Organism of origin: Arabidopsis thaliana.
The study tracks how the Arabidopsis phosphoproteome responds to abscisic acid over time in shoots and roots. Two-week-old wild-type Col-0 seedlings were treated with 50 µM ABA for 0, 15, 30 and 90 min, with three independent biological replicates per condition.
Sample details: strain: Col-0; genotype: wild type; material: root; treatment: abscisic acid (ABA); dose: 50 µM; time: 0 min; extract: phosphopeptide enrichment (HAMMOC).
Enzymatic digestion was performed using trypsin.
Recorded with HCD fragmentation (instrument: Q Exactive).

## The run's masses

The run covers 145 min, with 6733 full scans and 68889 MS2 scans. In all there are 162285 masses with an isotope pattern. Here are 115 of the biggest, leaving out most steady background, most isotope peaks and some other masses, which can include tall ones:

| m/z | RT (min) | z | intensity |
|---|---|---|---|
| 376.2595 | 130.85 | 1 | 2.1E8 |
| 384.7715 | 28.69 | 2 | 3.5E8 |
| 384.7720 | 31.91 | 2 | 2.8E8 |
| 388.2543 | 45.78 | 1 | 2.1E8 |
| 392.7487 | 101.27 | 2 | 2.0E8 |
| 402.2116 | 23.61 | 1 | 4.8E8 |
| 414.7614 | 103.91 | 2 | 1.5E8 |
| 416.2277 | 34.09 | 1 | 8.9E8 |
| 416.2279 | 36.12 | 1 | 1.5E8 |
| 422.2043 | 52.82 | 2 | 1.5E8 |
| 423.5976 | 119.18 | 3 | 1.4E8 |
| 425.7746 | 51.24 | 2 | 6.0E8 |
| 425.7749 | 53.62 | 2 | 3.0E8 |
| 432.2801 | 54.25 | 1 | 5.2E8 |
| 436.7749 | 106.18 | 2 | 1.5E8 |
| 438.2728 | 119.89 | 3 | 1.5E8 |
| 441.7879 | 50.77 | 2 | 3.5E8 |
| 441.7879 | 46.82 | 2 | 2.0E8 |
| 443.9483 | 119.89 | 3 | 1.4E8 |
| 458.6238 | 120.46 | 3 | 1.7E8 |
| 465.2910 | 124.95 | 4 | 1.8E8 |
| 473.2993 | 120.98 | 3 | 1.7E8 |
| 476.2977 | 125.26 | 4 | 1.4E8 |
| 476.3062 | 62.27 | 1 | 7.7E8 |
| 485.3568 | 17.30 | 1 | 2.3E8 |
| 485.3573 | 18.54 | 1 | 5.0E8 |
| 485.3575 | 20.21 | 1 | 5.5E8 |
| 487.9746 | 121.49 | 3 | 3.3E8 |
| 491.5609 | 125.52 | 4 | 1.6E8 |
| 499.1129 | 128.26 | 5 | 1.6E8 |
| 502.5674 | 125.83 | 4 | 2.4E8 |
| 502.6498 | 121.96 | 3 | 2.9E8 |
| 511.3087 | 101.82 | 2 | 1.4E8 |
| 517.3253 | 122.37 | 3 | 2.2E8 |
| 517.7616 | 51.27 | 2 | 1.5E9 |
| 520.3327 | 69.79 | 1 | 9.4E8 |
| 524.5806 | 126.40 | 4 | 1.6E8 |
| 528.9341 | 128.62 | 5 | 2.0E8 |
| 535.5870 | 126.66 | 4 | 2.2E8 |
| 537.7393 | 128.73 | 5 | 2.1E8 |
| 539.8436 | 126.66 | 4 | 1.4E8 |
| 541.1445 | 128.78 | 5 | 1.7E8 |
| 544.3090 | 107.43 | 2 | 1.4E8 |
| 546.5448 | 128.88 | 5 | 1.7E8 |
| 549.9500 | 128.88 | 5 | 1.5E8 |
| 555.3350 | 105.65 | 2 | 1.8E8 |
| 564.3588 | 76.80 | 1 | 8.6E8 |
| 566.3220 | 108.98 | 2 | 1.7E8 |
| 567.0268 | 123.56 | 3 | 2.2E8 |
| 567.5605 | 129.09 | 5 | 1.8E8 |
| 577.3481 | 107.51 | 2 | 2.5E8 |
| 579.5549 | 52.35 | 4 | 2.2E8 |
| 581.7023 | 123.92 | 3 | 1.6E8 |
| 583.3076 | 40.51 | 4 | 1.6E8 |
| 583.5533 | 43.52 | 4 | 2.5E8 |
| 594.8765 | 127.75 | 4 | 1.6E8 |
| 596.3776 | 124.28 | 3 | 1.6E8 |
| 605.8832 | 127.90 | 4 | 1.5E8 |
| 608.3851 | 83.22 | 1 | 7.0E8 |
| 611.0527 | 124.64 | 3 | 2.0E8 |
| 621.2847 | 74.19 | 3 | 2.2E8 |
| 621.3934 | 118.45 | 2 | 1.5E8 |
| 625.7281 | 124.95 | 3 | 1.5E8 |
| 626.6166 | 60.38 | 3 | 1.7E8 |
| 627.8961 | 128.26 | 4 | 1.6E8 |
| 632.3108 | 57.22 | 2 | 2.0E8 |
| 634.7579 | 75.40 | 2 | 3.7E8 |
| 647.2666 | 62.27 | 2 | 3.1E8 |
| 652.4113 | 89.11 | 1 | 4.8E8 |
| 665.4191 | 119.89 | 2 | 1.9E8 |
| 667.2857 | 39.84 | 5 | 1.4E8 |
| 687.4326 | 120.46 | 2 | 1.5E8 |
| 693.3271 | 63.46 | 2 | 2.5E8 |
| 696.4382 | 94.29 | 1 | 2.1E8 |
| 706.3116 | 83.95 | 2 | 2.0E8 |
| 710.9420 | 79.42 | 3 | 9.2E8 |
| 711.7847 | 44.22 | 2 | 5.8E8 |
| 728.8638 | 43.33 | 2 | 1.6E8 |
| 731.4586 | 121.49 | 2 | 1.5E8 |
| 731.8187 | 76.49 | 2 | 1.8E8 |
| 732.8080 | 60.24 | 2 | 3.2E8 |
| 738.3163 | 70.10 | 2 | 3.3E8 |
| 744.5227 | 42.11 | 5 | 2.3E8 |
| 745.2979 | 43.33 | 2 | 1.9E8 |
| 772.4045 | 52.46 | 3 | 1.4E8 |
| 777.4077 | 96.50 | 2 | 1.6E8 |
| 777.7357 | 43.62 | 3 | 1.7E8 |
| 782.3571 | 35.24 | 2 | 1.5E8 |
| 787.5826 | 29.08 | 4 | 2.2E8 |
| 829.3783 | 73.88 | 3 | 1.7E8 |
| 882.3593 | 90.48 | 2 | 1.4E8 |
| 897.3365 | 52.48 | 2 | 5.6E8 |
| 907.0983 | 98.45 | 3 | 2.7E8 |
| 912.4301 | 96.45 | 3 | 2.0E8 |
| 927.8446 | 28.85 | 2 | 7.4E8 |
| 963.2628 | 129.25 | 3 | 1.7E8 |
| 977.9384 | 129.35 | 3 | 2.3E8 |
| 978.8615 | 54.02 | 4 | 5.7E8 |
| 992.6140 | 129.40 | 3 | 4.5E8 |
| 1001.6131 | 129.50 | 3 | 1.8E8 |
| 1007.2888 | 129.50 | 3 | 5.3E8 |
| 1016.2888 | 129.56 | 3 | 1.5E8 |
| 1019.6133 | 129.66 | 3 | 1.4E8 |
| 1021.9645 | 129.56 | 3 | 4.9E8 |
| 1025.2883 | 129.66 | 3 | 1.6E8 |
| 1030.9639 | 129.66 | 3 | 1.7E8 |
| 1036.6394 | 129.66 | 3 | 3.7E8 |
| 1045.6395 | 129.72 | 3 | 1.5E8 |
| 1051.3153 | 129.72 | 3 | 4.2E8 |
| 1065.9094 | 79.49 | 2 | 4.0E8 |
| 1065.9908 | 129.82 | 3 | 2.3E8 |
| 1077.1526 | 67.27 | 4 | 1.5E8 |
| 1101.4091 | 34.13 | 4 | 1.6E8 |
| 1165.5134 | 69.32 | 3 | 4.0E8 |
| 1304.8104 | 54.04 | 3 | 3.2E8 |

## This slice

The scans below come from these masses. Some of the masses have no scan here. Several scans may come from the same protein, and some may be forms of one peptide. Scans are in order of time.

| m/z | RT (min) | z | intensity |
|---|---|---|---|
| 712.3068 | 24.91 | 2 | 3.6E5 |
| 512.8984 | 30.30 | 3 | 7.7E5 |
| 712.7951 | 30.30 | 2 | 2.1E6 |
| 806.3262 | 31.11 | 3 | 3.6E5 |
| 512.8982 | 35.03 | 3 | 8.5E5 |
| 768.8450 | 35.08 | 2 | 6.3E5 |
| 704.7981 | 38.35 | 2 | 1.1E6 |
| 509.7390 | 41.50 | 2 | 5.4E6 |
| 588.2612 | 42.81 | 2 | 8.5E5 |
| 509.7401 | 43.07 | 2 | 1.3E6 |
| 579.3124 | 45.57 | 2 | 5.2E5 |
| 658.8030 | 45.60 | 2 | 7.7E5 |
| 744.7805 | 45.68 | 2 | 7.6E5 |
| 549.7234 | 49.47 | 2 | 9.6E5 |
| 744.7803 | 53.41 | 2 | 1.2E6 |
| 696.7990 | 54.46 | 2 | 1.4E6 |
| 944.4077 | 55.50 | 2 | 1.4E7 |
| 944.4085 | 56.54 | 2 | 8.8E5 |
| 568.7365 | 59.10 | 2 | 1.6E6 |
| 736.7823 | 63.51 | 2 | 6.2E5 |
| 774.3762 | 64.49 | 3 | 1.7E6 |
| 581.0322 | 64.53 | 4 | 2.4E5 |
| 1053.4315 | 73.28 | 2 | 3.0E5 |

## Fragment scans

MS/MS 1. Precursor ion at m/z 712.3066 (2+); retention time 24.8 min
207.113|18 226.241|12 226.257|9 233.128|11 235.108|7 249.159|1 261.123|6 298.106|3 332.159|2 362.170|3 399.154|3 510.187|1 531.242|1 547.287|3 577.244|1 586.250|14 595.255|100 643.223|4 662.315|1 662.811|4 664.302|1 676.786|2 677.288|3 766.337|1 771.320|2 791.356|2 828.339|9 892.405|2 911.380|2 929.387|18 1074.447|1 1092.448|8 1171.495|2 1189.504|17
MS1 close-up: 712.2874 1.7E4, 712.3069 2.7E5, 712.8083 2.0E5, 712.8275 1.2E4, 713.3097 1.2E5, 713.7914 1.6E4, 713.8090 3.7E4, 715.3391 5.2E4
Best candidate: AYPYTGKDETC[Trioxidation]K
Certainty: very likely, 90%
Runners-up: nothing close
Protein: Thiol protease aleurain (ALEU, Q8H166)
Peak labels:
y10++: 595.26
y8: 929.39
a2: 207.11
y10: 1189.50
y10-H2O++: 586.25
internal YP-CO: 233.13
y7: 828.34
y9: 1092.45
b2: 235.11
internal YP: 261.12
y5: 643.22
y3: 399.15
internal PYT: 362.17
y2: 298.11
y11++ 13C: 677.29
internal PYTGK: 547.29
y11++: 676.79
y10-H2O: 1171.50
b3: 332.16
y6: 771.32
y8-H2O: 911.38
y4-H2O: 510.19
internal PYTGKD: 662.32
y9-H2O: 1074.45

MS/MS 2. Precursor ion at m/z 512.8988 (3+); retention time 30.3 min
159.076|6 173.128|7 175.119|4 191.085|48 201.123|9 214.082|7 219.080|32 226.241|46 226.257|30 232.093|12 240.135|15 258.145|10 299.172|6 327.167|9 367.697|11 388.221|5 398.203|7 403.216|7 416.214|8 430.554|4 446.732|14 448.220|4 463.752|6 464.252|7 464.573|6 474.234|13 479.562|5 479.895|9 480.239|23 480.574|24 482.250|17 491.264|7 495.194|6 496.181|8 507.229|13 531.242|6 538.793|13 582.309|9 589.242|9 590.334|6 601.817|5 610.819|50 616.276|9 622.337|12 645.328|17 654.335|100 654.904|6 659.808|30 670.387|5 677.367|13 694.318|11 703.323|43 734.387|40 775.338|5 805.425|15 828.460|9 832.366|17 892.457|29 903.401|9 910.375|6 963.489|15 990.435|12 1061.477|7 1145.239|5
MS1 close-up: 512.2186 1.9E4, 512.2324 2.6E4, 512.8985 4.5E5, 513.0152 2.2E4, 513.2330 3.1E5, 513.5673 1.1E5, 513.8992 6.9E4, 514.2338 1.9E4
Best candidate: MSGSLASAGSVS[Phospho]M[Oxidation]KK
Certainty: near certain, 98%
Runners-up: nothing close
Protein: Uncharacterized membrane protein At1g16860 (At1g16860, Q9FZ45)
Peak labels:
y14-H3PO4++: 654.34
y13-H3PO4++: 610.82
a2: 191.09
y14++: 703.32
y7-H3PO4: 734.39
b2: 219.08
y13++: 659.81
y9-H3PO4: 892.46
parent-H3PO4+++ 13C: 480.57
parent-H3PO4+++: 480.24
y7: 832.37
y10-H3PO4++: 482.25
y10-H3PO4: 963.49
internal GSL-H2O: 240.14
y8-H3PO4: 805.43
y9-H3PO4++: 446.73
parent-NH3+++: 507.23
y11-H3PO4++: 538.79
y6-H3PO4: 677.37
internal SGS: 232.09
y9: 990.44
y7-H3PO4++: 367.70
y14-H2O++: 694.32
internal GSL: 258.15
internal SL: 201.12
y8: 903.40
y12-H3PO4++: 582.31
b7-H2O: 616.28
y4: 589.24
y10: 1061.48
internal SL-CO: 173.13
y8-H3PO4++: 403.22
internal SGS-H2O: 214.08
y4-H3PO4: 491.26
internal AS: 159.08
y5-H3PO4: 590.33
y10++: 531.24
y6: 775.34

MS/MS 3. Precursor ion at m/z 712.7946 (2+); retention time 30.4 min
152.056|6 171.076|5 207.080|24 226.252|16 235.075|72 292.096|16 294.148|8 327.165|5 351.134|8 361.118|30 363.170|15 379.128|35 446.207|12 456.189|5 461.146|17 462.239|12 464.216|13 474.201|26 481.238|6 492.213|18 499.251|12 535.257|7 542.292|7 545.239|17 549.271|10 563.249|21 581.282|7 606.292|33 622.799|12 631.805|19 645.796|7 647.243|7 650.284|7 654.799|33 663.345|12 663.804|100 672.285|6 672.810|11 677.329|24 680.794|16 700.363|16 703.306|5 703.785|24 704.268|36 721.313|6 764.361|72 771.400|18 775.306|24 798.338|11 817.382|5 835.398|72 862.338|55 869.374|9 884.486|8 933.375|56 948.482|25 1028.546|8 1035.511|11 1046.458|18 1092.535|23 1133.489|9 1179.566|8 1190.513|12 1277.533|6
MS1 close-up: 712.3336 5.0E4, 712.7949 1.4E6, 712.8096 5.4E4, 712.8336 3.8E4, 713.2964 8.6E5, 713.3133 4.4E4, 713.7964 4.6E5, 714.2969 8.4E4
Best candidate: M[Oxidation]SGSLASAGSVS[Phospho]M[Oxidation]K
Certainty: near certain, 99%
Runners-up: nothing close
Protein: Uncharacterized membrane protein At1g16860 (At1g16860, Q9FZ45)
Peak labels:
parent-H3PO4++: 663.80
b2: 235.08
y8-H3PO4: 764.36
y9-H3PO4: 835.40
y9: 933.38
y8: 862.34
y6: 704.27
b4: 379.13
y6-H3PO4: 606.29
b4-H2O: 361.12
b5-H2O: 474.20
y10-H3PO4: 948.48
y7: 775.31
parent-H2O++: 703.79
a2: 207.08
y7-H3PO4: 677.33
y12-H3PO4: 1092.54
b6: 563.25
y10: 1046.46
b5: 492.21
y3: 461.15
b6-H2O: 545.24
b3: 292.10
parent-CH4SO++: 680.79
y3-H3PO4: 363.17
a5: 464.22
y4-H3PO4: 462.24
y12: 1190.51
b6-CH4SO: 499.25
y11-H3PO4: 1035.51
y8-CH4SO: 798.34
y5-H3PO4: 549.27
y11: 1133.49
y9-CH4SO: 869.37
y13-H3PO4: 1179.57
a4: 351.13
y2: 294.15
a6: 535.26
y5: 647.24
b7: 650.28
b8: 721.31
y13: 1277.53
b8-H2O: 703.31
b2-CH4SO: 171.08

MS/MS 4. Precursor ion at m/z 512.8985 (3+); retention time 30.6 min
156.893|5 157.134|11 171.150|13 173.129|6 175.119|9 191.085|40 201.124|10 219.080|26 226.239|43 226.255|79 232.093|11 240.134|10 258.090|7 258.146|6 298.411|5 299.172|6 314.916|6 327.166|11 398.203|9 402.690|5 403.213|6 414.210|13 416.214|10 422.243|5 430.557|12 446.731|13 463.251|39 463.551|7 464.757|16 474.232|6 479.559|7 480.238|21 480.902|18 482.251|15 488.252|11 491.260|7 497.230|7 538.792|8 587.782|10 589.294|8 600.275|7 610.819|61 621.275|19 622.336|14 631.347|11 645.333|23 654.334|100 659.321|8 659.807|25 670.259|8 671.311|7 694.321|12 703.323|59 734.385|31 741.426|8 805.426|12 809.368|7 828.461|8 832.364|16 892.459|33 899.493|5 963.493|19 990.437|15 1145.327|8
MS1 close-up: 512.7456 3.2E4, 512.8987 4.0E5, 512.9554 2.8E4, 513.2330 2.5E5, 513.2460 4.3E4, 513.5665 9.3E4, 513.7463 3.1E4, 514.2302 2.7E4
Same precursor as scan 2 and at about the same time. Recurring here: scan 2's b2, y7, y9, y13++ and y14++.
Best candidate: MSGSLASAGSVS[Phospho]M[Oxidation]KK
Certainty: likely, 75%
Runners-up: MSGSLASAGS[Phospho]VSM[Oxidation]KK [long shot, 25%]
The fragments leave the site open.
Protein: Uncharacterized membrane protein At1g16860 (At1g16860, Q9FZ45)
Peak labels for the leading candidate:
y14-H3PO4++: 654.33
y13-H3PO4++: 610.82
y14++: 703.32
a2: 191.09
y9-H3PO4: 892.46
y7-H3PO4: 734.39
b2: 219.08
y13++: 659.81
parent-H3PO4+++: 480.24
y10-H3PO4: 963.49
y7: 832.36
y9: 990.44
y10-H3PO4++: 482.25
y9-H3PO4++: 446.73
y14-H2O++: 694.32
y8-H3PO4: 805.43
internal SGS: 232.09
internal GSL-H2O: 240.13
internal SL: 201.12
y11++: 587.78
y11-H3PO4++: 538.79
b3-H2O: 258.09
y4-H3PO4: 491.26
y8-H3PO4++: 403.21
internal GSL: 258.15
internal SL-CO: 173.13
y3: 422.24

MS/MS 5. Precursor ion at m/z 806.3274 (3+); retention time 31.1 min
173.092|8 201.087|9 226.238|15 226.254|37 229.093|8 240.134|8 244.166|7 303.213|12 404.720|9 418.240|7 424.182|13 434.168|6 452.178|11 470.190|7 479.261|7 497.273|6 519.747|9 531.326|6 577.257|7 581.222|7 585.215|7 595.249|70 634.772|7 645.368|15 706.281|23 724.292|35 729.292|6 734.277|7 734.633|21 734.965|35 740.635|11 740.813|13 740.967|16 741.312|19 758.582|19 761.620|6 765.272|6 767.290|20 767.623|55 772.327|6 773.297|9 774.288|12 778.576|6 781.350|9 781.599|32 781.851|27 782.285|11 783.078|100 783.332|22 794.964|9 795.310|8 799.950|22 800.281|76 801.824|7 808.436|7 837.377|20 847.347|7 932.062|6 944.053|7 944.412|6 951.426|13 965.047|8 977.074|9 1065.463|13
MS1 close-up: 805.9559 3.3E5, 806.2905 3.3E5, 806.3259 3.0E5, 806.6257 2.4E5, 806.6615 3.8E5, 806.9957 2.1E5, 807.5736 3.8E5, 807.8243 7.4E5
Best candidate: SGSGYENSNNNNNNNIEPSS[Phospho]PK
Certainty: likely, 75%
Runners-up: SGSGYENSNNNNNNNIEPS[Phospho]SPK [long shot, 10%]
The fragments leave the site open.
Protein: HCF243 (AXX17_At3g15750, A0A384K8R0)
Peak labels for the leading candidate:
y5: 595.25
y6: 724.29
y6-H2O: 706.28
y7: 837.38
a5: 424.18
y8: 951.43
y9: 1065.46
b5: 452.18
b6: 581.22
y2: 244.17
y5-H3PO4: 497.27
b5-H2O: 434.17
b8-NH3: 765.27

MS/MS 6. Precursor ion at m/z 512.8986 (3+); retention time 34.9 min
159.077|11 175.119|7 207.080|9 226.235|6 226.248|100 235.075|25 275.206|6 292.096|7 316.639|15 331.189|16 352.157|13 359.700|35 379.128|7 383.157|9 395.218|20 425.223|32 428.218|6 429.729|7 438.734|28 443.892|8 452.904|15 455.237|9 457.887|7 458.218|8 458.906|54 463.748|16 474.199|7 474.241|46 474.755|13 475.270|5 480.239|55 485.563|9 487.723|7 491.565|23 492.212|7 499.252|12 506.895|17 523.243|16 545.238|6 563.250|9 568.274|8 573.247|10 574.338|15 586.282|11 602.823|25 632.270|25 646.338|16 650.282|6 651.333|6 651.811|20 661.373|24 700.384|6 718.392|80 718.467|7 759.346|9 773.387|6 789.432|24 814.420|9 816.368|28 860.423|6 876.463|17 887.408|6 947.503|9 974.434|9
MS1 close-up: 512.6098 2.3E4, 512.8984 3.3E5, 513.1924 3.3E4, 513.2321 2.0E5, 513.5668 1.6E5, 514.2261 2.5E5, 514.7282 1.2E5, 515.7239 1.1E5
Against scan 3, this peptide measures about 112.10 Da heavier. Shared peaks include scan 3's b2, b3, b4, b5, b6 and b7. Shifted by that mass: that scan's y3 to 573.25 (y4 here), y5 to 759.35 (y6 here), y6 to 816.37 (y7 here), y7 to 887.41 (y8 here), y8 to 974.43 (y9 here).
Best candidate: M[Oxidation]SGSLASAGSVS[Phospho]MKK
Certainty: near certain, 98%
Runners-up: nothing close
Protein: Uncharacterized membrane protein At1g16860 (At1g16860, Q9FZ45)
Peak labels:
y7-H3PO4: 718.39
parent-H3PO4+++: 480.24
y7-H3PO4++: 359.70
y7: 816.37
y9-H3PO4++: 438.73
b7-H2O: 632.27
y13-H3PO4++: 602.82
b2: 235.08
y6-H3PO4: 661.37
y8-H3PO4: 789.43
parent-CH4SO+++: 491.57
y13++: 651.81
y8-H3PO4++: 395.22
y9-H3PO4: 876.46
parent-H2O+++: 506.90
y6-H3PO4++: 331.19
y14-H3PO4++: 646.34
y10++: 523.24
y5-H3PO4: 574.34
b6-CH4SO: 499.25
internal AS: 159.08
b7-CH4SO: 586.28
y4: 573.25
y10-H3PO4: 947.50
y9: 974.43
y6: 759.35
b6: 563.25
a2: 207.08
b5: 492.21
b5-H2O: 474.20
y9++: 487.72
b4: 379.13
b3: 292.10
y8: 887.41
b6-H2O: 545.24
b5-CH4SO: 428.22
y2: 275.21
b7: 650.28
y4-H3PO4: 475.27

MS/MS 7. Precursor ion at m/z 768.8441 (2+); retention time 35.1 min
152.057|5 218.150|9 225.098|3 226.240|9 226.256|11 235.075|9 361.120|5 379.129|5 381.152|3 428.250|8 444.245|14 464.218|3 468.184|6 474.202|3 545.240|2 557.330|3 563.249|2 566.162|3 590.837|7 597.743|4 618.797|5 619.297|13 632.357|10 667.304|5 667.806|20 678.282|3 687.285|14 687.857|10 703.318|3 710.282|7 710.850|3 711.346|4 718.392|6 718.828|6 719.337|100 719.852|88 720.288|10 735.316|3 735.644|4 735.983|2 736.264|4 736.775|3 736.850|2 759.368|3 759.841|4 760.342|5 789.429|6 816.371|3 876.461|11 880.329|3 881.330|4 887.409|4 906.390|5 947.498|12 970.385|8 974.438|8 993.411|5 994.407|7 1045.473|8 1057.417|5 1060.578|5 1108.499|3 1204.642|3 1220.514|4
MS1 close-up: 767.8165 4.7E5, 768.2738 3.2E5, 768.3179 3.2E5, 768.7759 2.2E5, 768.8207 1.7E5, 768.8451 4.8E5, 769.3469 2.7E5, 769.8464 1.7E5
Same neutral mass as scan 6, at another charge and at about the same time. The peaks in common include scan 6's b2, b4, b6, y7, y8 and y9.
Best candidate: M[Oxidation]SGSLASAGSVS[Phospho]MKK
Certainty: toss-up, 55%
Runners-up: M[Oxidation]SGSLASAGS[Phospho]VSMKK [long shot, 35%]
The fragments leave the site open.
Protein: Uncharacterized membrane protein At1g16860 (At1g16860, Q9FZ45)
Peak labels for the leading candidate:
parent-H3PO4++: 719.85
b14-NH3++: 687.29
y10-H3PO4: 947.50
y9-H3PO4: 876.46
b2: 235.08
y10: 1045.47
y9: 974.44
y8-H3PO4: 789.43
y7-H3PO4: 718.39
b4: 379.13
y11-H3PO4: 1060.58
b4-H2O: 361.12
parent-H2O++ 13C: 760.34
y8: 887.41
parent-H2O++: 759.84
y13-H3PO4: 1204.64
b5-H2O: 474.20
y7: 816.37
b6-H2O: 545.24
b6: 563.25
parent-CH4SO++: 736.85

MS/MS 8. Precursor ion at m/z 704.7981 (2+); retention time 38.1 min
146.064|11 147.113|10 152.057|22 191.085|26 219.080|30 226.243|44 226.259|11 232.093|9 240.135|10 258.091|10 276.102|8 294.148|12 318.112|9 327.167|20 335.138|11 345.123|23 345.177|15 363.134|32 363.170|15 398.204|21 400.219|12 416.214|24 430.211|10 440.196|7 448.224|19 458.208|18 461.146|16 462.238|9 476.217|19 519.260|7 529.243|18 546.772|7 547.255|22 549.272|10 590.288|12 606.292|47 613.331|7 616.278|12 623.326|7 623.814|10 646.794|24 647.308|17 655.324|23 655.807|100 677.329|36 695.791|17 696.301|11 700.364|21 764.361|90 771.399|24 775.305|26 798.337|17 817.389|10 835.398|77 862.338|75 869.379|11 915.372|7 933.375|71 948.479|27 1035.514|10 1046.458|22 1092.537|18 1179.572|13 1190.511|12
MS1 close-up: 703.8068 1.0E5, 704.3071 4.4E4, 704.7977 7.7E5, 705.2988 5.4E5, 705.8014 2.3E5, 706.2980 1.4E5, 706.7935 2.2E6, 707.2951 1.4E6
Compared with scan 3, this peptide measures about 15.99 Da lighter. Recurring here: that scan's y2, y3, y7, y8, y9, y10 and y12. Shifted by that mass: that scan's b2 to 219.08, b3 to 276.10, b4 to 363.13, b5 to 476.22, b6 to 547.26.
Best candidate: MSGSLASAGSVS[Phospho]M[Oxidation]K
Certainty: near certain, 99%
Runners-up: nothing close
Protein: Uncharacterized membrane protein At1g16860 (At1g16860, Q9FZ45)
Peak labels:
parent-H3PO4++: 655.81
y8-H3PO4: 764.36
y9-H3PO4: 835.40
y8: 862.34
y9: 933.38
y6-H3PO4: 606.29
y7-H3PO4: 677.33
b4: 363.13
b2: 219.08
y10-H3PO4: 948.48
a2: 191.09
y7: 775.31
b4-H2O: 345.12
y10: 1046.46
b6: 547.26
b5: 476.22
a5: 448.22
b5-H2O: 458.21
y12-H3PO4: 1092.54
b6-H2O: 529.24
parent-H2O++: 695.79
y8-CH4SO: 798.34
y3: 461.15
internal SGSL: 345.18
y3-H3PO4: 363.17
y13-H3PO4: 1179.57
y13-H3PO4++: 590.29
y2: 294.15
b7-H2O: 616.28
y12: 1190.51
y9-CH4SO: 869.38
a4: 335.14
b3-H2O: 258.09
y1: 147.11
y11-H3PO4: 1035.51
y5-H3PO4: 549.27
internal SGS: 232.09
y4-H3PO4: 462.24
b3: 276.10
y12-H3PO4++: 546.77
y9-H2O: 915.37
a6: 519.26

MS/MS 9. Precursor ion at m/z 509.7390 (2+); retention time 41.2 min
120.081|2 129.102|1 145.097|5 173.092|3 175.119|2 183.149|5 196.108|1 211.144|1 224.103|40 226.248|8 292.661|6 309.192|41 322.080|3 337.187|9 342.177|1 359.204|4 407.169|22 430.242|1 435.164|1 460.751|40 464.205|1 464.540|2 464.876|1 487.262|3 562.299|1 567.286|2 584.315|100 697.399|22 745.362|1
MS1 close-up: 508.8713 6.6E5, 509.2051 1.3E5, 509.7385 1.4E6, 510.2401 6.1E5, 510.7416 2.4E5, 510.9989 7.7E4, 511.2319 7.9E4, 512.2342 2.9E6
Best candidate: S[Phospho]GPIPGAPSR
Certainty: near certain, 99%
Runners-up: nothing close
Protein: Uncharacterized membrane protein At1g16860 (At1g16860, Q9FZ45)
Peak labels:
y6: 584.32
b3-H3PO4: 224.10
parent-H3PO4++: 460.75
a4: 407.17
y7: 697.40
b4-H3PO4: 337.19
y6++: 292.66
internal PI-CO: 183.15
y3: 359.20
b3: 322.08
y5: 487.26
y1: 175.12
y6-NH3: 567.29
b7-H3PO4: 562.30
b4: 435.16
internal PI: 211.14
y3-NH3: 342.18
y4: 430.24

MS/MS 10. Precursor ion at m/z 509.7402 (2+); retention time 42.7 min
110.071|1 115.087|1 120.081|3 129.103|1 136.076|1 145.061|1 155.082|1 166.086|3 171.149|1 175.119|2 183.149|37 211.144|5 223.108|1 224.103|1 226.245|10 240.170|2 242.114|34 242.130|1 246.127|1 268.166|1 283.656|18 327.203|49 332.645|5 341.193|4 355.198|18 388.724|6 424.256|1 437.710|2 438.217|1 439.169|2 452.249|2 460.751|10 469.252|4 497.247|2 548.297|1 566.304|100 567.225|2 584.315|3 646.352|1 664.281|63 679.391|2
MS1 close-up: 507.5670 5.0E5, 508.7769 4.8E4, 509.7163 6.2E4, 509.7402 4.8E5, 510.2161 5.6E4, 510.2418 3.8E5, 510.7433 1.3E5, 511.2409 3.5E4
Best candidate: SGPIPGAPS[Phospho]R
Certainty: near certain, 99%
Runners-up: nothing close
Protein: Uncharacterized membrane protein At1g16860 (At1g16860, Q9FZ45)
Peak labels:
y6-H3PO4: 566.30
y6: 664.28
a4: 327.20
internal PI-CO: 183.15
b3: 242.11
b4: 355.20
y6-H3PO4++: 283.66
parent-H3PO4++: 460.75
y8-H3PO4++: 388.72
internal PI: 211.14
y6++: 332.65
y5-H3PO4: 469.25
y3-H3PO4: 341.19
y1: 175.12
y5: 567.23
y7-H3PO4: 679.39
b5: 452.25
y3: 439.17
y8++: 437.71
a5: 424.26
b2: 145.06
internal GPI: 268.17
b3-H2O: 224.10
internal GP: 155.08

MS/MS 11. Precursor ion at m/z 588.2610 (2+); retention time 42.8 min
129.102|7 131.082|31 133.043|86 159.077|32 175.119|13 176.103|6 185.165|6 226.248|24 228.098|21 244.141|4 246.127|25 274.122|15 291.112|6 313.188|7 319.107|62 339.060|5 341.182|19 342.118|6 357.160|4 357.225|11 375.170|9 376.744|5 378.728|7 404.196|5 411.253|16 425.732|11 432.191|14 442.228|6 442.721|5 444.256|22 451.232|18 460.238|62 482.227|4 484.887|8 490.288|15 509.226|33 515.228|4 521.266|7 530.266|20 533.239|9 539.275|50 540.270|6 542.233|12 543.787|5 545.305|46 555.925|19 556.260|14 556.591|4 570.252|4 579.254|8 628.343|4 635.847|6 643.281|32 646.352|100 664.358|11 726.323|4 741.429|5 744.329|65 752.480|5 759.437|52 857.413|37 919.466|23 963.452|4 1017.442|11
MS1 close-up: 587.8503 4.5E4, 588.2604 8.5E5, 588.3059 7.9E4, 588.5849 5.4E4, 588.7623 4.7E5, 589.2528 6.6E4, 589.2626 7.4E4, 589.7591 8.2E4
Best candidate: SAC[Carbamidomethyl]LTTSLS[Phospho]R
Certainty: near certain, 99%
Runners-up: nothing close
Protein: HCF243 (AXX17_At3g15750, A0A384K8R0)
Peak labels:
y6-H3PO4: 646.35
C(cam) immonium: 133.04
y6: 744.33
b3: 319.11
y8-H3PO4++: 460.24
y7-H3PO4: 759.44
parent-H3PO4++: 539.28
y5-H3PO4: 545.31
y7: 857.41
y8++: 509.23
b2: 159.08
y5: 643.28
a2: 131.08
internal C[Carbamidomethyl]L-CO: 246.13
y8-H3PO4: 919.47
y4-H3PO4: 444.26
internal C[Carbamidomethyl]L: 274.12
b4: 432.19
y1: 175.12
y4: 542.23
y8: 1017.44
y3-H3PO4: 357.23
internal C[Carbamidomethyl]LT: 375.17
b5: 533.24
parent-H2O++: 579.25
a3: 291.11
y2: 342.12
a4: 404.20
b5-H2O: 515.23
y2-H3PO4: 244.14
internal C[Carbamidomethyl]LT-H2O: 357.16
y6-H2O: 726.32

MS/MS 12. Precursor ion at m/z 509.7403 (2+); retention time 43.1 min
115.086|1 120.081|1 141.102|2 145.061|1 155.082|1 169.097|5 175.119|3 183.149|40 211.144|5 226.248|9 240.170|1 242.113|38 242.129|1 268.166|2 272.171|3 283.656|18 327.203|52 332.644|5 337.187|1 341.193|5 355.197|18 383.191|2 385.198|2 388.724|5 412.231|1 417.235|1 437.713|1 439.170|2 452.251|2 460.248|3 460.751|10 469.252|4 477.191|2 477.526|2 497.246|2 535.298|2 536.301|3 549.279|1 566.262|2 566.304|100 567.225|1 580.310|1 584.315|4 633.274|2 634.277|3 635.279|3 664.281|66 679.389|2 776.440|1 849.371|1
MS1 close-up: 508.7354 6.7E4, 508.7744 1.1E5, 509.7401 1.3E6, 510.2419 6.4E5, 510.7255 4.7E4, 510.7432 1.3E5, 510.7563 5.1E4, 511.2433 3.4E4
The same precursor as scan 10 and at about the same time. Recurring here: that scan's b4, b5, y1, y3, y5, y6, y6++ and y8++.
Best candidate: SGPIPGAPS[Phospho]R
Certainty: near certain, 99%
Runners-up: nothing close
Protein: Uncharacterized membrane protein At1g16860 (At1g16860, Q9FZ45)
Peak labels:
y6-H3PO4: 566.30
y6: 664.28
a4: 327.20
internal PI-CO: 183.15
b3: 242.11
y6-H3PO4++: 283.66
b4: 355.20
parent-H3PO4++: 460.75
y8-H3PO4++: 388.72
y3-H3PO4: 341.19
internal PI: 211.14
internal AP: 169.10
y6++: 332.64
y5-H3PO4: 469.25
y1: 175.12
y3: 439.17
internal AP-CO: 141.10
b5: 452.25
y7-H3PO4: 679.39
internal GPI: 268.17
y8++: 437.71
y5: 567.23
internal GP: 155.08
b4-H2O: 337.19
b7: 580.31
y4-H3PO4: 412.23
y8-H3PO4: 776.44
y9-H3PO4++: 417.24
b2: 145.06

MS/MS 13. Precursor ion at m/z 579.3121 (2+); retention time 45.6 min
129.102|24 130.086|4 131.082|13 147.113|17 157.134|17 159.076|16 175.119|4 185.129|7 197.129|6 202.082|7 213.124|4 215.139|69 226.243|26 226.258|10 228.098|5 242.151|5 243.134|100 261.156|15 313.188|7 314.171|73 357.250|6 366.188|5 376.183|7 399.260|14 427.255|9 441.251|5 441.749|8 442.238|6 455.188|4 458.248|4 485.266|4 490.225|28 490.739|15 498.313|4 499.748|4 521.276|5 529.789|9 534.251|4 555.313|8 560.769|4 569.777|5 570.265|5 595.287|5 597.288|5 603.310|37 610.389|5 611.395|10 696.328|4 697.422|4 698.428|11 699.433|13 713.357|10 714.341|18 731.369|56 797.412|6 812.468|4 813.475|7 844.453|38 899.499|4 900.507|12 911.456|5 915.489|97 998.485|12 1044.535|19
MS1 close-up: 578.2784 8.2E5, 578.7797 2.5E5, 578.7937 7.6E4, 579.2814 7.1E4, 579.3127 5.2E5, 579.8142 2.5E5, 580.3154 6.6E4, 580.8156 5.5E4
Best candidate: LEAIQINDNK
Certainty: near certain, 99%
Runners-up: nothing close
Protein: Leucine-rich repeat protein FLOR 1 (FLR1, Q9LH52)
Peak labels:
b2: 243.13
y8: 915.49
b3: 314.17
a2: 215.14
y6: 731.37
y7: 844.45
y5: 603.31
y4: 490.23
y1-H2O: 129.10
y9: 1044.54
y6-NH3: 714.34
y1: 147.11
internal AI-CO: 157.13
y2: 261.16
a4: 399.26
y6-H2O: 713.36
b4: 427.26
b5: 555.31
internal AI: 185.13
y3: 376.18
internal AIQ: 313.19
internal IQ: 242.15
y6++: 366.19
y8++: 458.25
y1-NH3: 130.09

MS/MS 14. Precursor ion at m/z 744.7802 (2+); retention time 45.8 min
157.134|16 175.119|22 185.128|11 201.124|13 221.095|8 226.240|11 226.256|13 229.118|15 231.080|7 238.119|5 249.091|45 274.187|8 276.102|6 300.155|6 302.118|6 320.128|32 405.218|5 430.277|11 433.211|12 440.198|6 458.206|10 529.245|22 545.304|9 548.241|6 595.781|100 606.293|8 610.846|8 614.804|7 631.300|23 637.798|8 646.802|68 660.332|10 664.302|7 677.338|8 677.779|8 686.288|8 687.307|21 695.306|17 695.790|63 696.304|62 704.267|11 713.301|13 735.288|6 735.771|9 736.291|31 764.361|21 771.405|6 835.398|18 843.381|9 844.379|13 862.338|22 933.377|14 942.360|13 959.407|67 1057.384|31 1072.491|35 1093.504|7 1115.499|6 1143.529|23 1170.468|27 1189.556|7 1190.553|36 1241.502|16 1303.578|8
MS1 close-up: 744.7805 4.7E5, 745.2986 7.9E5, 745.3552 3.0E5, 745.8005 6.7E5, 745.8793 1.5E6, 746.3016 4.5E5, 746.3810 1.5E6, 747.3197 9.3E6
Compared with scan 3, the neutral mass is about 63.97 Da heavier. Recurring here: scan 3's y6, y8 and y9.
Best candidate: MSGS[Phospho]LASAGSVS[Phospho]M[Oxidation]K
Certainty: likely, 65%
Runners-up: MSGS[Phospho]LASAGS[Phospho]VSM[Oxidation]K [long shot, 20%]
The fragments leave the site open.
Protein: Uncharacterized membrane protein At1g16860 (At1g16860, Q9FZ45)
Peak labels for the leading candidate:
parent-H3PO4++: 695.79
b6-H3PO4: 529.25
y8: 862.34
y8-H3PO4: 764.36
b8-H3PO4: 687.31
y9-H3PO4: 835.40
y9: 933.38
y6: 704.27
b5-H3PO4: 458.21
parent-H2O++: 735.77
y6-H3PO4: 606.29
y7-H3PO4: 677.34
b3: 276.10
y11-H3PO4: 1115.50

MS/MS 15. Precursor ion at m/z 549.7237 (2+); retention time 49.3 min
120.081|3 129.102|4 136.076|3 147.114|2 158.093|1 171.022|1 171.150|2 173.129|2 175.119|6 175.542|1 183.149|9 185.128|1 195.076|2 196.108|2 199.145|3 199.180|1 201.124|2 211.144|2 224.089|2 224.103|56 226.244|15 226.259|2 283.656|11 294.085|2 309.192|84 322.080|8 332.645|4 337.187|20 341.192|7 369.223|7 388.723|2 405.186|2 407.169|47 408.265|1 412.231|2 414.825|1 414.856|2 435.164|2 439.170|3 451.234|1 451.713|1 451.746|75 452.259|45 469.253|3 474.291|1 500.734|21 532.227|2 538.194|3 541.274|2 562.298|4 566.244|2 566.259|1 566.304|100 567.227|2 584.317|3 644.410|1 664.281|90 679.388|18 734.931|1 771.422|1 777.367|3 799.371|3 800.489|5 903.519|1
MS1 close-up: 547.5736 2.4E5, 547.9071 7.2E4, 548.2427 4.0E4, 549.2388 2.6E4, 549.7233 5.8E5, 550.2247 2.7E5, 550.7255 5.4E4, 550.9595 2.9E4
Against scan 12, this peptide measures about 79.97 Da heavier. The peaks in common include scan 12's y1, y3, y5, y6 and y6++. Shifted by that mass: that scan's b3 to 322.08, b4 to 435.16.
Best candidate: S[Phospho]GPIPGAPS[Phospho]R
Certainty: near certain, 99%
Runners-up: nothing close
Protein: Uncharacterized membrane protein At1g16860 (At1g16860, Q9FZ45)
Peak labels:
y6-H3PO4: 566.30
y6: 664.28
b3-H3PO4: 224.10
a4: 407.17
parent-H3PO4++: 500.73
b4-H3PO4: 337.19
y7-H3PO4: 679.39
y6-H3PO4++: 283.66
internal PI-CO: 183.15
b3: 322.08
y3-H3PO4: 341.19
y1: 175.12
y6++: 332.65
b7-H3PO4: 562.30
y3: 439.17
y7: 777.37
y5-H3PO4: 469.25
y8-H3PO4++: 388.72
a3: 294.09
y5: 567.23
y4-H3PO4: 412.23
internal PI: 211.14
b4: 435.16
y1-NH3: 158.09

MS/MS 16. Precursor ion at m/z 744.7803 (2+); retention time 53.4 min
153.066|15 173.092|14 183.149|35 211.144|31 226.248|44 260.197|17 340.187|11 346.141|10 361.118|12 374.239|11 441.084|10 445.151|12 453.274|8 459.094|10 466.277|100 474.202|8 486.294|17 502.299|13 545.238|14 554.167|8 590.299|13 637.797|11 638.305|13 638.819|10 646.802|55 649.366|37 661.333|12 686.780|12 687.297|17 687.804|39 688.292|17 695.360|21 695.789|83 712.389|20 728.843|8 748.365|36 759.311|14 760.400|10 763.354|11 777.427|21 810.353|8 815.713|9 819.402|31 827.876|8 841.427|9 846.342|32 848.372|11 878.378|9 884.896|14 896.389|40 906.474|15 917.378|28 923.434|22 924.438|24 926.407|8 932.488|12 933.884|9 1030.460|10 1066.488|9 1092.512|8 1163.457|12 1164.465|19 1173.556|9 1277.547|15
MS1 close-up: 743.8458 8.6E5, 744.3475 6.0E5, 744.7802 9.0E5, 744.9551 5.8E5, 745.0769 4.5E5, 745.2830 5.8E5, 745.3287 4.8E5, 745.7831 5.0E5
Best candidate: M[Oxidation]S[Phospho]GSLASAGSVS[Phospho]MK
Certainty: very likely, 85%
Runners-up: nothing close
Protein: Uncharacterized membrane protein At1g16860 (At1g16860, Q9FZ45)
Peak labels:
parent-H3PO4++: 695.79
y8-H3PO4: 748.37
y8: 846.34
y9-H3PO4: 819.40
y9: 917.38
b6-H3PO4: 545.24
y7: 759.31
y6-H3PO4: 590.30
y7-H3PO4: 661.33
b4-H3PO4: 361.12
y10-H3PO4: 932.49
y3: 445.15
b4-H2O: 441.08
y10: 1030.46
b4: 459.09
b5-H2O: 554.17
b5-H3PO4: 474.20

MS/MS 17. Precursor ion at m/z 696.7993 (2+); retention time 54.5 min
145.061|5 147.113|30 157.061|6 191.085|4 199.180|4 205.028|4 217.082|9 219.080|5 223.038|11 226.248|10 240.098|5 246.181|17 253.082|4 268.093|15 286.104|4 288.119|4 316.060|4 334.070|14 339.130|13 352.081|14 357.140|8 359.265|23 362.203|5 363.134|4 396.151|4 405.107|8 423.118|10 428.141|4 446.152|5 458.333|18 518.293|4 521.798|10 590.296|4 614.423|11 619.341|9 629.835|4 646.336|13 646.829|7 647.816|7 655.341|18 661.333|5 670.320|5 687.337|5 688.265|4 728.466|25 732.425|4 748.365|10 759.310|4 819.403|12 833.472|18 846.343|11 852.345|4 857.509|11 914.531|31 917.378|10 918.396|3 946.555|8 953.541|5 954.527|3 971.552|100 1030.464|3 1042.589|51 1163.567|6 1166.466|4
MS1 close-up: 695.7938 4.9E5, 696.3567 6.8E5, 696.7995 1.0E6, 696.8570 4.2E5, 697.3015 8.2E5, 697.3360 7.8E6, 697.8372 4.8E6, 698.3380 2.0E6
Against scan 8, this peptide measures about 16.00 Da lighter. Shared peaks include scan 8's b2, b4 and y1. Shifted by that mass: that scan's y7 to 759.31, y8 to 846.34, y9 to 917.38, y10 to 1030.46.
Best candidate: MSGSLASAGSVS[Phospho]MK
Certainty: toss-up, 60%
Runners-up: MSGSLASAGS[Phospho]VSMK [long shot, 35%]
The fragments leave the site open.
Protein: Uncharacterized membrane protein At1g16860 (At1g16860, Q9FZ45)
Peak labels for the leading candidate:
y1: 147.11
y9-H3PO4: 819.40
y8: 846.34
y9: 917.38
y8-H3PO4: 748.37
parent-H3PO4++: 647.82
y13-H3PO4: 1163.57
b2: 219.08
y7-H3PO4: 661.33
a2: 191.09
y7: 759.31
y6-H3PO4: 590.30
b4: 363.13
y10: 1030.46

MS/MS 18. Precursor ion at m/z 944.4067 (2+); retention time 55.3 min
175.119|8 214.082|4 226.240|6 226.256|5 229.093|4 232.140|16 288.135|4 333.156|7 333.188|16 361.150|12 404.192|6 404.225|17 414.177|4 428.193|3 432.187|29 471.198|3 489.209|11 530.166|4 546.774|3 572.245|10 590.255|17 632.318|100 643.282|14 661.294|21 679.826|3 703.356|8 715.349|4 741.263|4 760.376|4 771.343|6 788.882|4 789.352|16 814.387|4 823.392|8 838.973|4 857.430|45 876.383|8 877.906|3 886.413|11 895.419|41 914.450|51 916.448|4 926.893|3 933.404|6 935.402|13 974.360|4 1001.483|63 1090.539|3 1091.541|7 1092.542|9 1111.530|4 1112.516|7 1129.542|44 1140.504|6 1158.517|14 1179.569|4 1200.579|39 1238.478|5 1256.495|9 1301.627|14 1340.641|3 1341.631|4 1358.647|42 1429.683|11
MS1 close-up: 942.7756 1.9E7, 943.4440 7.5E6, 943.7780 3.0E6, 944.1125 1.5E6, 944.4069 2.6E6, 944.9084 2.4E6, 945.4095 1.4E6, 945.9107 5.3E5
Best candidate: SGS[Phospho]FAGTAQSGPGAPMATGR
Certainty: very likely, 90%
Runners-up: S[Phospho]GSFAGTAQSGPGAPMATGR [long shot, 5%]
The fragments leave the site open.
Protein: Uncharacterized membrane protein At1g16860 (At1g16860, Q9FZ45)
Peak labels for the leading candidate:
y6: 632.32
y11: 1001.48
y10: 914.45
y9: 857.43
y12: 1129.54
y15: 1358.65
parent-H3PO4++: 895.42
y13: 1200.58
b5-H3PO4: 432.19
b8-H3PO4: 661.29
y4: 404.23
b7-H3PO4: 590.26
y2: 232.14
b9-H3PO4: 789.35
y3: 333.19
b14-H3PO4: 1158.52
y14: 1301.63
parent-H2O++: 935.40
b4-H3PO4: 361.15
y16: 1429.68
b6-H3PO4: 489.21
b14: 1256.50
b10-H3PO4: 876.38
y7: 703.36
y18-H3PO4++: 823.39
y1: 175.12
y12-NH3: 1112.52
b11-H3PO4: 933.40
b14-H2O: 1238.48
y15-NH3: 1341.63
y16++: 715.35
b5: 530.17
b8-H2O: 741.26
b3-H3PO4: 214.08
y8: 760.38
y17++: 788.88
b10: 974.36
y12-H2O: 1111.53
y15-H2O: 1340.64
y15++: 679.83

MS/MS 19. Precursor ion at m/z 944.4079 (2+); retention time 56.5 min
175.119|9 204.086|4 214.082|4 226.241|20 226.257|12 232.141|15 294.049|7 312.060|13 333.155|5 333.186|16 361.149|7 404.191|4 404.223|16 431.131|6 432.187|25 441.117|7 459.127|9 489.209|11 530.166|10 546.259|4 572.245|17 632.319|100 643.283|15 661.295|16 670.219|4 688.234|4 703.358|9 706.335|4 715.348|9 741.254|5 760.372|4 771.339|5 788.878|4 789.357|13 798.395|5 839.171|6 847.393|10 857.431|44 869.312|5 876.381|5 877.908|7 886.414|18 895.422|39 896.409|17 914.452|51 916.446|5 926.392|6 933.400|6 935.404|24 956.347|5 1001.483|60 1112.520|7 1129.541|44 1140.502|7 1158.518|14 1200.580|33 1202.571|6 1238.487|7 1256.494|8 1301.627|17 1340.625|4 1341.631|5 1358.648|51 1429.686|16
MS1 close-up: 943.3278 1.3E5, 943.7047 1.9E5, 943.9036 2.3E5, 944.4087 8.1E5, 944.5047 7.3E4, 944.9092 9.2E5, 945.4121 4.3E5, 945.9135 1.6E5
The same precursor as scan 18. Recurring here: that scan's y11, y12, y13, y14, y15, y16, y16++ and y17++.
Best candidate: SGS[Phospho]FAGTAQSGPGAPMATGR
Certainty: toss-up, 55%
Runners-up: S[Phospho]GSFAGTAQSGPGAPMATGR [toss-up, 45%]
The fragments leave the site open.
Protein: Uncharacterized membrane protein At1g16860 (At1g16860, Q9FZ45)
Peak labels for the leading candidate:
y6: 632.32
y11: 1001.48
y15: 1358.65
y10: 914.45
y9: 857.43
y12: 1129.54
parent-H3PO4++: 895.42
y13: 1200.58
b5-H3PO4: 432.19
parent-H2O++: 935.40
y14: 1301.63
y3: 333.19
y4: 404.22
y16: 1429.69
b8-H3PO4: 661.30
y2: 232.14
b14-H3PO4: 1158.52
b3: 312.06
b9-H3PO4: 789.36
b6-H3PO4: 489.21
b5: 530.17
b4: 459.13
y1: 175.12
y16++: 715.35
y7: 703.36
b14: 1256.49
b14-H2O: 1238.49
b3-H2O: 294.05
y12-NH3: 1112.52
b4-H2O: 441.12
b4-H3PO4: 361.15
b11-H3PO4: 933.40
a4: 431.13
b8-H2O: 741.25
b10-H2O: 956.35
b10-H3PO4: 876.38
y15-NH3: 1341.63
b9-H2O: 869.31
b3-H3PO4: 214.08
b7-H2O: 670.22
y17++: 788.88
y16-H2O++: 706.34
b7: 688.23
y8: 760.37

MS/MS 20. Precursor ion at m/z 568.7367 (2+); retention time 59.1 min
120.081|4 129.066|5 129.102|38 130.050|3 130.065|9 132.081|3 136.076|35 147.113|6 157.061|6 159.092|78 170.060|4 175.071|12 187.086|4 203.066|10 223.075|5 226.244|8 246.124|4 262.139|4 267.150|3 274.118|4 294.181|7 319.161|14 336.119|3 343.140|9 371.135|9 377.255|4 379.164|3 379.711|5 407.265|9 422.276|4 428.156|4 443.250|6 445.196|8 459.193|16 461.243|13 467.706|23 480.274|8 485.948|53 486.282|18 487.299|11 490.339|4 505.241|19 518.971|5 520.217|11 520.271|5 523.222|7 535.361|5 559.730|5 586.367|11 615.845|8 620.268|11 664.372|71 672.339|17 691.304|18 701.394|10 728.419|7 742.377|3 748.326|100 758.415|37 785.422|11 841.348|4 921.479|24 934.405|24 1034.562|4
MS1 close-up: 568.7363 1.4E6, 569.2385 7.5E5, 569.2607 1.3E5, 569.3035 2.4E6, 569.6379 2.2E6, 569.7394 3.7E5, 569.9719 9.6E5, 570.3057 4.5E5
Best candidate: N[Deamidated]SWGADWGDK
Certainty: near certain, 98%
Runners-up: nothing close
Protein: Thiol protease aleurain (ALEU, Q8H166)
Peak labels:
y7: 748.33
W immonium: 159.09
y1-H2O: 129.10
y8: 934.41
y8++: 467.71
y4: 505.24
y6: 691.30
y8-NH3++: 459.19
y3: 319.16
a2: 175.07
y5: 620.27
b2: 203.07
b3-H2O: 371.14
y1: 147.11
parent-H2O++: 559.73
b4-H2O: 428.16
y2: 262.14

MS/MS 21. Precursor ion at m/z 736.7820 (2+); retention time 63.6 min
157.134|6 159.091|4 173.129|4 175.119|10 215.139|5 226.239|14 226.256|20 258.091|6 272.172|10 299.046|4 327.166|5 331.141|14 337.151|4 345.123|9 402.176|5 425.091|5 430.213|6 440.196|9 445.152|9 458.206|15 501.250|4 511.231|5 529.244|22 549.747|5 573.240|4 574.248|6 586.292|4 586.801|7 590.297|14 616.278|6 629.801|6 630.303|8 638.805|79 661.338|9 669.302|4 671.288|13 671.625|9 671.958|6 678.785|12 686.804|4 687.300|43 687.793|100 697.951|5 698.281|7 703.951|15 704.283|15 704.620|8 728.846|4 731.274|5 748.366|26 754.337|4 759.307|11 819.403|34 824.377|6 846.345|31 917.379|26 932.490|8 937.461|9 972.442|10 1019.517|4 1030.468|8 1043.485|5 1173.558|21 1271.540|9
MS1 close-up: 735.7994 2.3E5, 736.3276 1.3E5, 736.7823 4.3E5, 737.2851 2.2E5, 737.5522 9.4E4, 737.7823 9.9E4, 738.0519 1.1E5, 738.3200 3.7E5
Against scan 16, this peptide measures about 16.00 Da lighter. The peaks in common include that scan's y3, y7, y8, y9 and y10.
Best candidate: MS[Phospho]GSLASAGSVS[Phospho]MK
Certainty: very likely, 90%
Runners-up: MS[Phospho]GSLASAGS[Phospho]VSMK [long shot, 5%]
The fragments leave the site open.
Protein: Uncharacterized membrane protein At1g16860 (At1g16860, Q9FZ45)
Peak labels for the leading candidate:
parent-H3PO4++: 687.79
y9-H3PO4: 819.40
y8: 846.35
y8-H3PO4: 748.37
y9: 917.38
b6-H3PO4: 529.24
b5-H3PO4: 458.21
y6-H3PO4: 590.30
y7: 759.31
y7-H3PO4: 661.34
b4-H3PO4: 345.12
y3: 445.15
y10-H3PO4: 932.49
y10: 1030.47
b7-H3PO4: 616.28
b3-H3PO4: 258.09
b4-H2O: 425.09
b2: 299.05
y11-H3PO4: 1019.52

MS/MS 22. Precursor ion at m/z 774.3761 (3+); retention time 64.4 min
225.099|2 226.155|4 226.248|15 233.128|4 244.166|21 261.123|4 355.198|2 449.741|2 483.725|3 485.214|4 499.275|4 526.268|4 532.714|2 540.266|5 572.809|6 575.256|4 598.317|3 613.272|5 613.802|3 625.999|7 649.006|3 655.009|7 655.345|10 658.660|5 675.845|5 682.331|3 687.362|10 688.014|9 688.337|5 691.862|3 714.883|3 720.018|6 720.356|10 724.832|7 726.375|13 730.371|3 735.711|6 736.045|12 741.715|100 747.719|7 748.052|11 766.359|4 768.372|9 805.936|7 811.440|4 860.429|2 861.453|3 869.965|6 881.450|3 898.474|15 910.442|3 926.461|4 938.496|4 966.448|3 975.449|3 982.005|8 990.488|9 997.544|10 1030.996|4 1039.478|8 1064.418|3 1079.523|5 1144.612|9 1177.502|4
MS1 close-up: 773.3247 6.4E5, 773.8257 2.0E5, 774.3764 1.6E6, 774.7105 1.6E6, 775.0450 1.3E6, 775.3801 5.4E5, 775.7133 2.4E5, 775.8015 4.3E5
Best candidate: YPSHQLS[Phospho]NGLFVSGRPEQPK
Certainty: near certain, 99%
Runners-up: nothing close
Protein: Uncharacterized membrane protein At1g16860 (At1g16860, Q9FZ45)
Peak labels:
parent-H3PO4+++: 741.72
y2: 244.17
y8: 898.47
y9: 997.54
y19+++ 13C: 720.36
parent-H2O+++: 768.37
y10: 1144.61
b18-H3PO4++: 990.49
b18++: 1039.48
y18-H3PO4++: 982.01
y15-H3PO4++: 805.94
y19+++: 720.02
y10++: 572.81
y16-H3PO4++: 869.97
b5: 613.27
y17+++: 658.66
y19++: 1079.52
b10-H3PO4++: 540.27
a2: 233.13
y2-H2O: 226.16
y7: 811.44
y17-H3PO4++: 938.50
y9++: 499.28
y18++: 1031.00
b4: 485.21
b17-H3PO4++: 926.46
b2: 261.12
b10: 1177.50
b9-H3PO4++: 483.73
y13++: 714.88
b9-H3PO4: 966.45
b11-H3PO4++: 613.80
y16-NH3++: 910.44
y5: 598.32
y8-NH3: 881.45
b9: 1064.42
b17++: 975.45
internal SH: 225.10
y8++: 449.74
y3-NH3: 355.20
b9++: 532.71

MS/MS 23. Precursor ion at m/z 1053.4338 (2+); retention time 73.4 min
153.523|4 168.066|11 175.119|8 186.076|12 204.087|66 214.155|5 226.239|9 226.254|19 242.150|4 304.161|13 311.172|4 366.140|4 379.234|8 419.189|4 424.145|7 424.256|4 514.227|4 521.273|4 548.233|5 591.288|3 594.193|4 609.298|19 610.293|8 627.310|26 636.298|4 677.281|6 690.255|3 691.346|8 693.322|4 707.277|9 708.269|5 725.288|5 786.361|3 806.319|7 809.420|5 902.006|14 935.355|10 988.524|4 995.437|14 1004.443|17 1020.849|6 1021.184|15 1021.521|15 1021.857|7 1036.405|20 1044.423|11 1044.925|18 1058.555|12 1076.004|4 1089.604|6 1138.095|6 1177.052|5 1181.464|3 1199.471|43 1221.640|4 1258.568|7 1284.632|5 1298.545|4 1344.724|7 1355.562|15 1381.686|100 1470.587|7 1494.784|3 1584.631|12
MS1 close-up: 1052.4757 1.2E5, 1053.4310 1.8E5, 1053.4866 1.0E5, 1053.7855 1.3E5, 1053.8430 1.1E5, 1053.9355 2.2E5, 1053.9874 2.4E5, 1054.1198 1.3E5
Best candidate: QLS[Phospho]LNDGVYTEEEEDER
Certainty: near certain, 99%
Runners-up: nothing close
Protein: HCF243 (AXX17_At3g15750, A0A384K8R0)
Peak labels:
y9: 1199.47
y8: 1036.41
parent-NH3++: 1044.93
parent-H3PO4++: 1004.44
y11: 1355.56
y2: 304.16
y13: 1584.63
parent-H2O++: 1044.42
y7: 935.36
y1: 175.12
y6: 806.32
y12: 1470.59
y5: 677.28
y4: 548.23
a2: 214.16
b8-H3PO4: 809.42
y3: 419.19
y10: 1298.55
b3-H3PO4: 311.17
b2: 242.15
b4-H3PO4: 424.26
y9-H2O: 1181.46

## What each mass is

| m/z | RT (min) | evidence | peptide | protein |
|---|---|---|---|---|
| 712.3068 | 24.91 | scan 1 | AYPYTGKDETC[Trioxidation]K | ALEU |
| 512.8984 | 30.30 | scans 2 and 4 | MSGSLASAGSVS[Phospho]M[Oxidation]KK | At1g16860 |
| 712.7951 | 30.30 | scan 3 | M[Oxidation]SGSLASAGSVS[Phospho]M[Oxidation]K | At1g16860 |
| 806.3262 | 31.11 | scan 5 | SGSGYENSNNNNNNNIEPSS[Phospho]PK (site uncertain) | HCF243 (A0A384K8R0) |
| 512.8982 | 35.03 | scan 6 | M[Oxidation]SGSLASAGSVS[Phospho]MKK | At1g16860 |
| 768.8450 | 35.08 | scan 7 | M[Oxidation]SGSLASAGSVS[Phospho]MKK (site uncertain) | At1g16860 |
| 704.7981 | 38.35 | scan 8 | MSGSLASAGSVS[Phospho]M[Oxidation]K | At1g16860 |
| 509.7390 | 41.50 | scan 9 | S[Phospho]GPIPGAPSR | At1g16860 |
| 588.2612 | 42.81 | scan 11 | SAC[Carbamidomethyl]LTTSLS[Phospho]R | HCF243 (A0A384K8R0) |
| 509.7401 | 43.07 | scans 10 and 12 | SGPIPGAPS[Phospho]R | At1g16860 |
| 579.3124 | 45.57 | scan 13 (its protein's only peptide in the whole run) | LEAIQINDNK | FLR1 (rests on one peptide) |
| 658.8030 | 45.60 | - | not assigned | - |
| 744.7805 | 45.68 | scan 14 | MSGS[Phospho]LASAGSVS[Phospho]M[Oxidation]K (site uncertain) | At1g16860 |
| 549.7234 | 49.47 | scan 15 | S[Phospho]GPIPGAPS[Phospho]R | At1g16860 |
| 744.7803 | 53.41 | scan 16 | M[Oxidation]S[Phospho]GSLASAGSVS[Phospho]MK | At1g16860 |
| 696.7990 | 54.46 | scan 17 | MSGSLASAGSVS[Phospho]MK (site uncertain) | At1g16860 |
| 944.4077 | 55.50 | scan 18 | SGS[Phospho]FAGTAQSGPGAPMATGR (site uncertain) | At1g16860 |
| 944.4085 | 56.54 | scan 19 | SGS[Phospho]FAGTAQSGPGAPMATGR (site uncertain) | At1g16860 |
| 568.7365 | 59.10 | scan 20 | N[Deamidated]SWGADWGDK | ALEU |
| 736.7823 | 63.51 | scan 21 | MS[Phospho]GSLASAGSVS[Phospho]MK (site uncertain) | At1g16860 |
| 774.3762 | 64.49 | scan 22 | YPSHQLS[Phospho]NGLFVSGRPEQPK | At1g16860 |
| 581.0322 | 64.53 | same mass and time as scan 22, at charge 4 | YPSHQLS[Phospho]NGLFVSGRPEQPK | At1g16860 |
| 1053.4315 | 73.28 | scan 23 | QLS[Phospho]LNDGVYTEEEEDER | HCF243 (A0A384K8R0) |

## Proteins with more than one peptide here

- Scans 1 and 20: 2 peptides of Thiol protease aleurain (ALEU, Q8H166). These scans cover residues 228-239 and 325-334 of its 358 residues.
- Scans 2, 3, 4, 6, 7, 8, 9, 10, 12, 14, 15, 16, 17, 18, 19, 21 and 22: 5 peptides of Uncharacterized membrane protein At1g16860 (At1g16860, Q9FZ45). These scans cover residues 5-24 and 64-108 of its 474 residues.
- Scans 5, 11 and 23: 3 peptides of HCF243 (AXX17_At3g15750, A0A384K8R0). These scans cover residues 54-63, 93-114 and 326-342 of its 684 residues.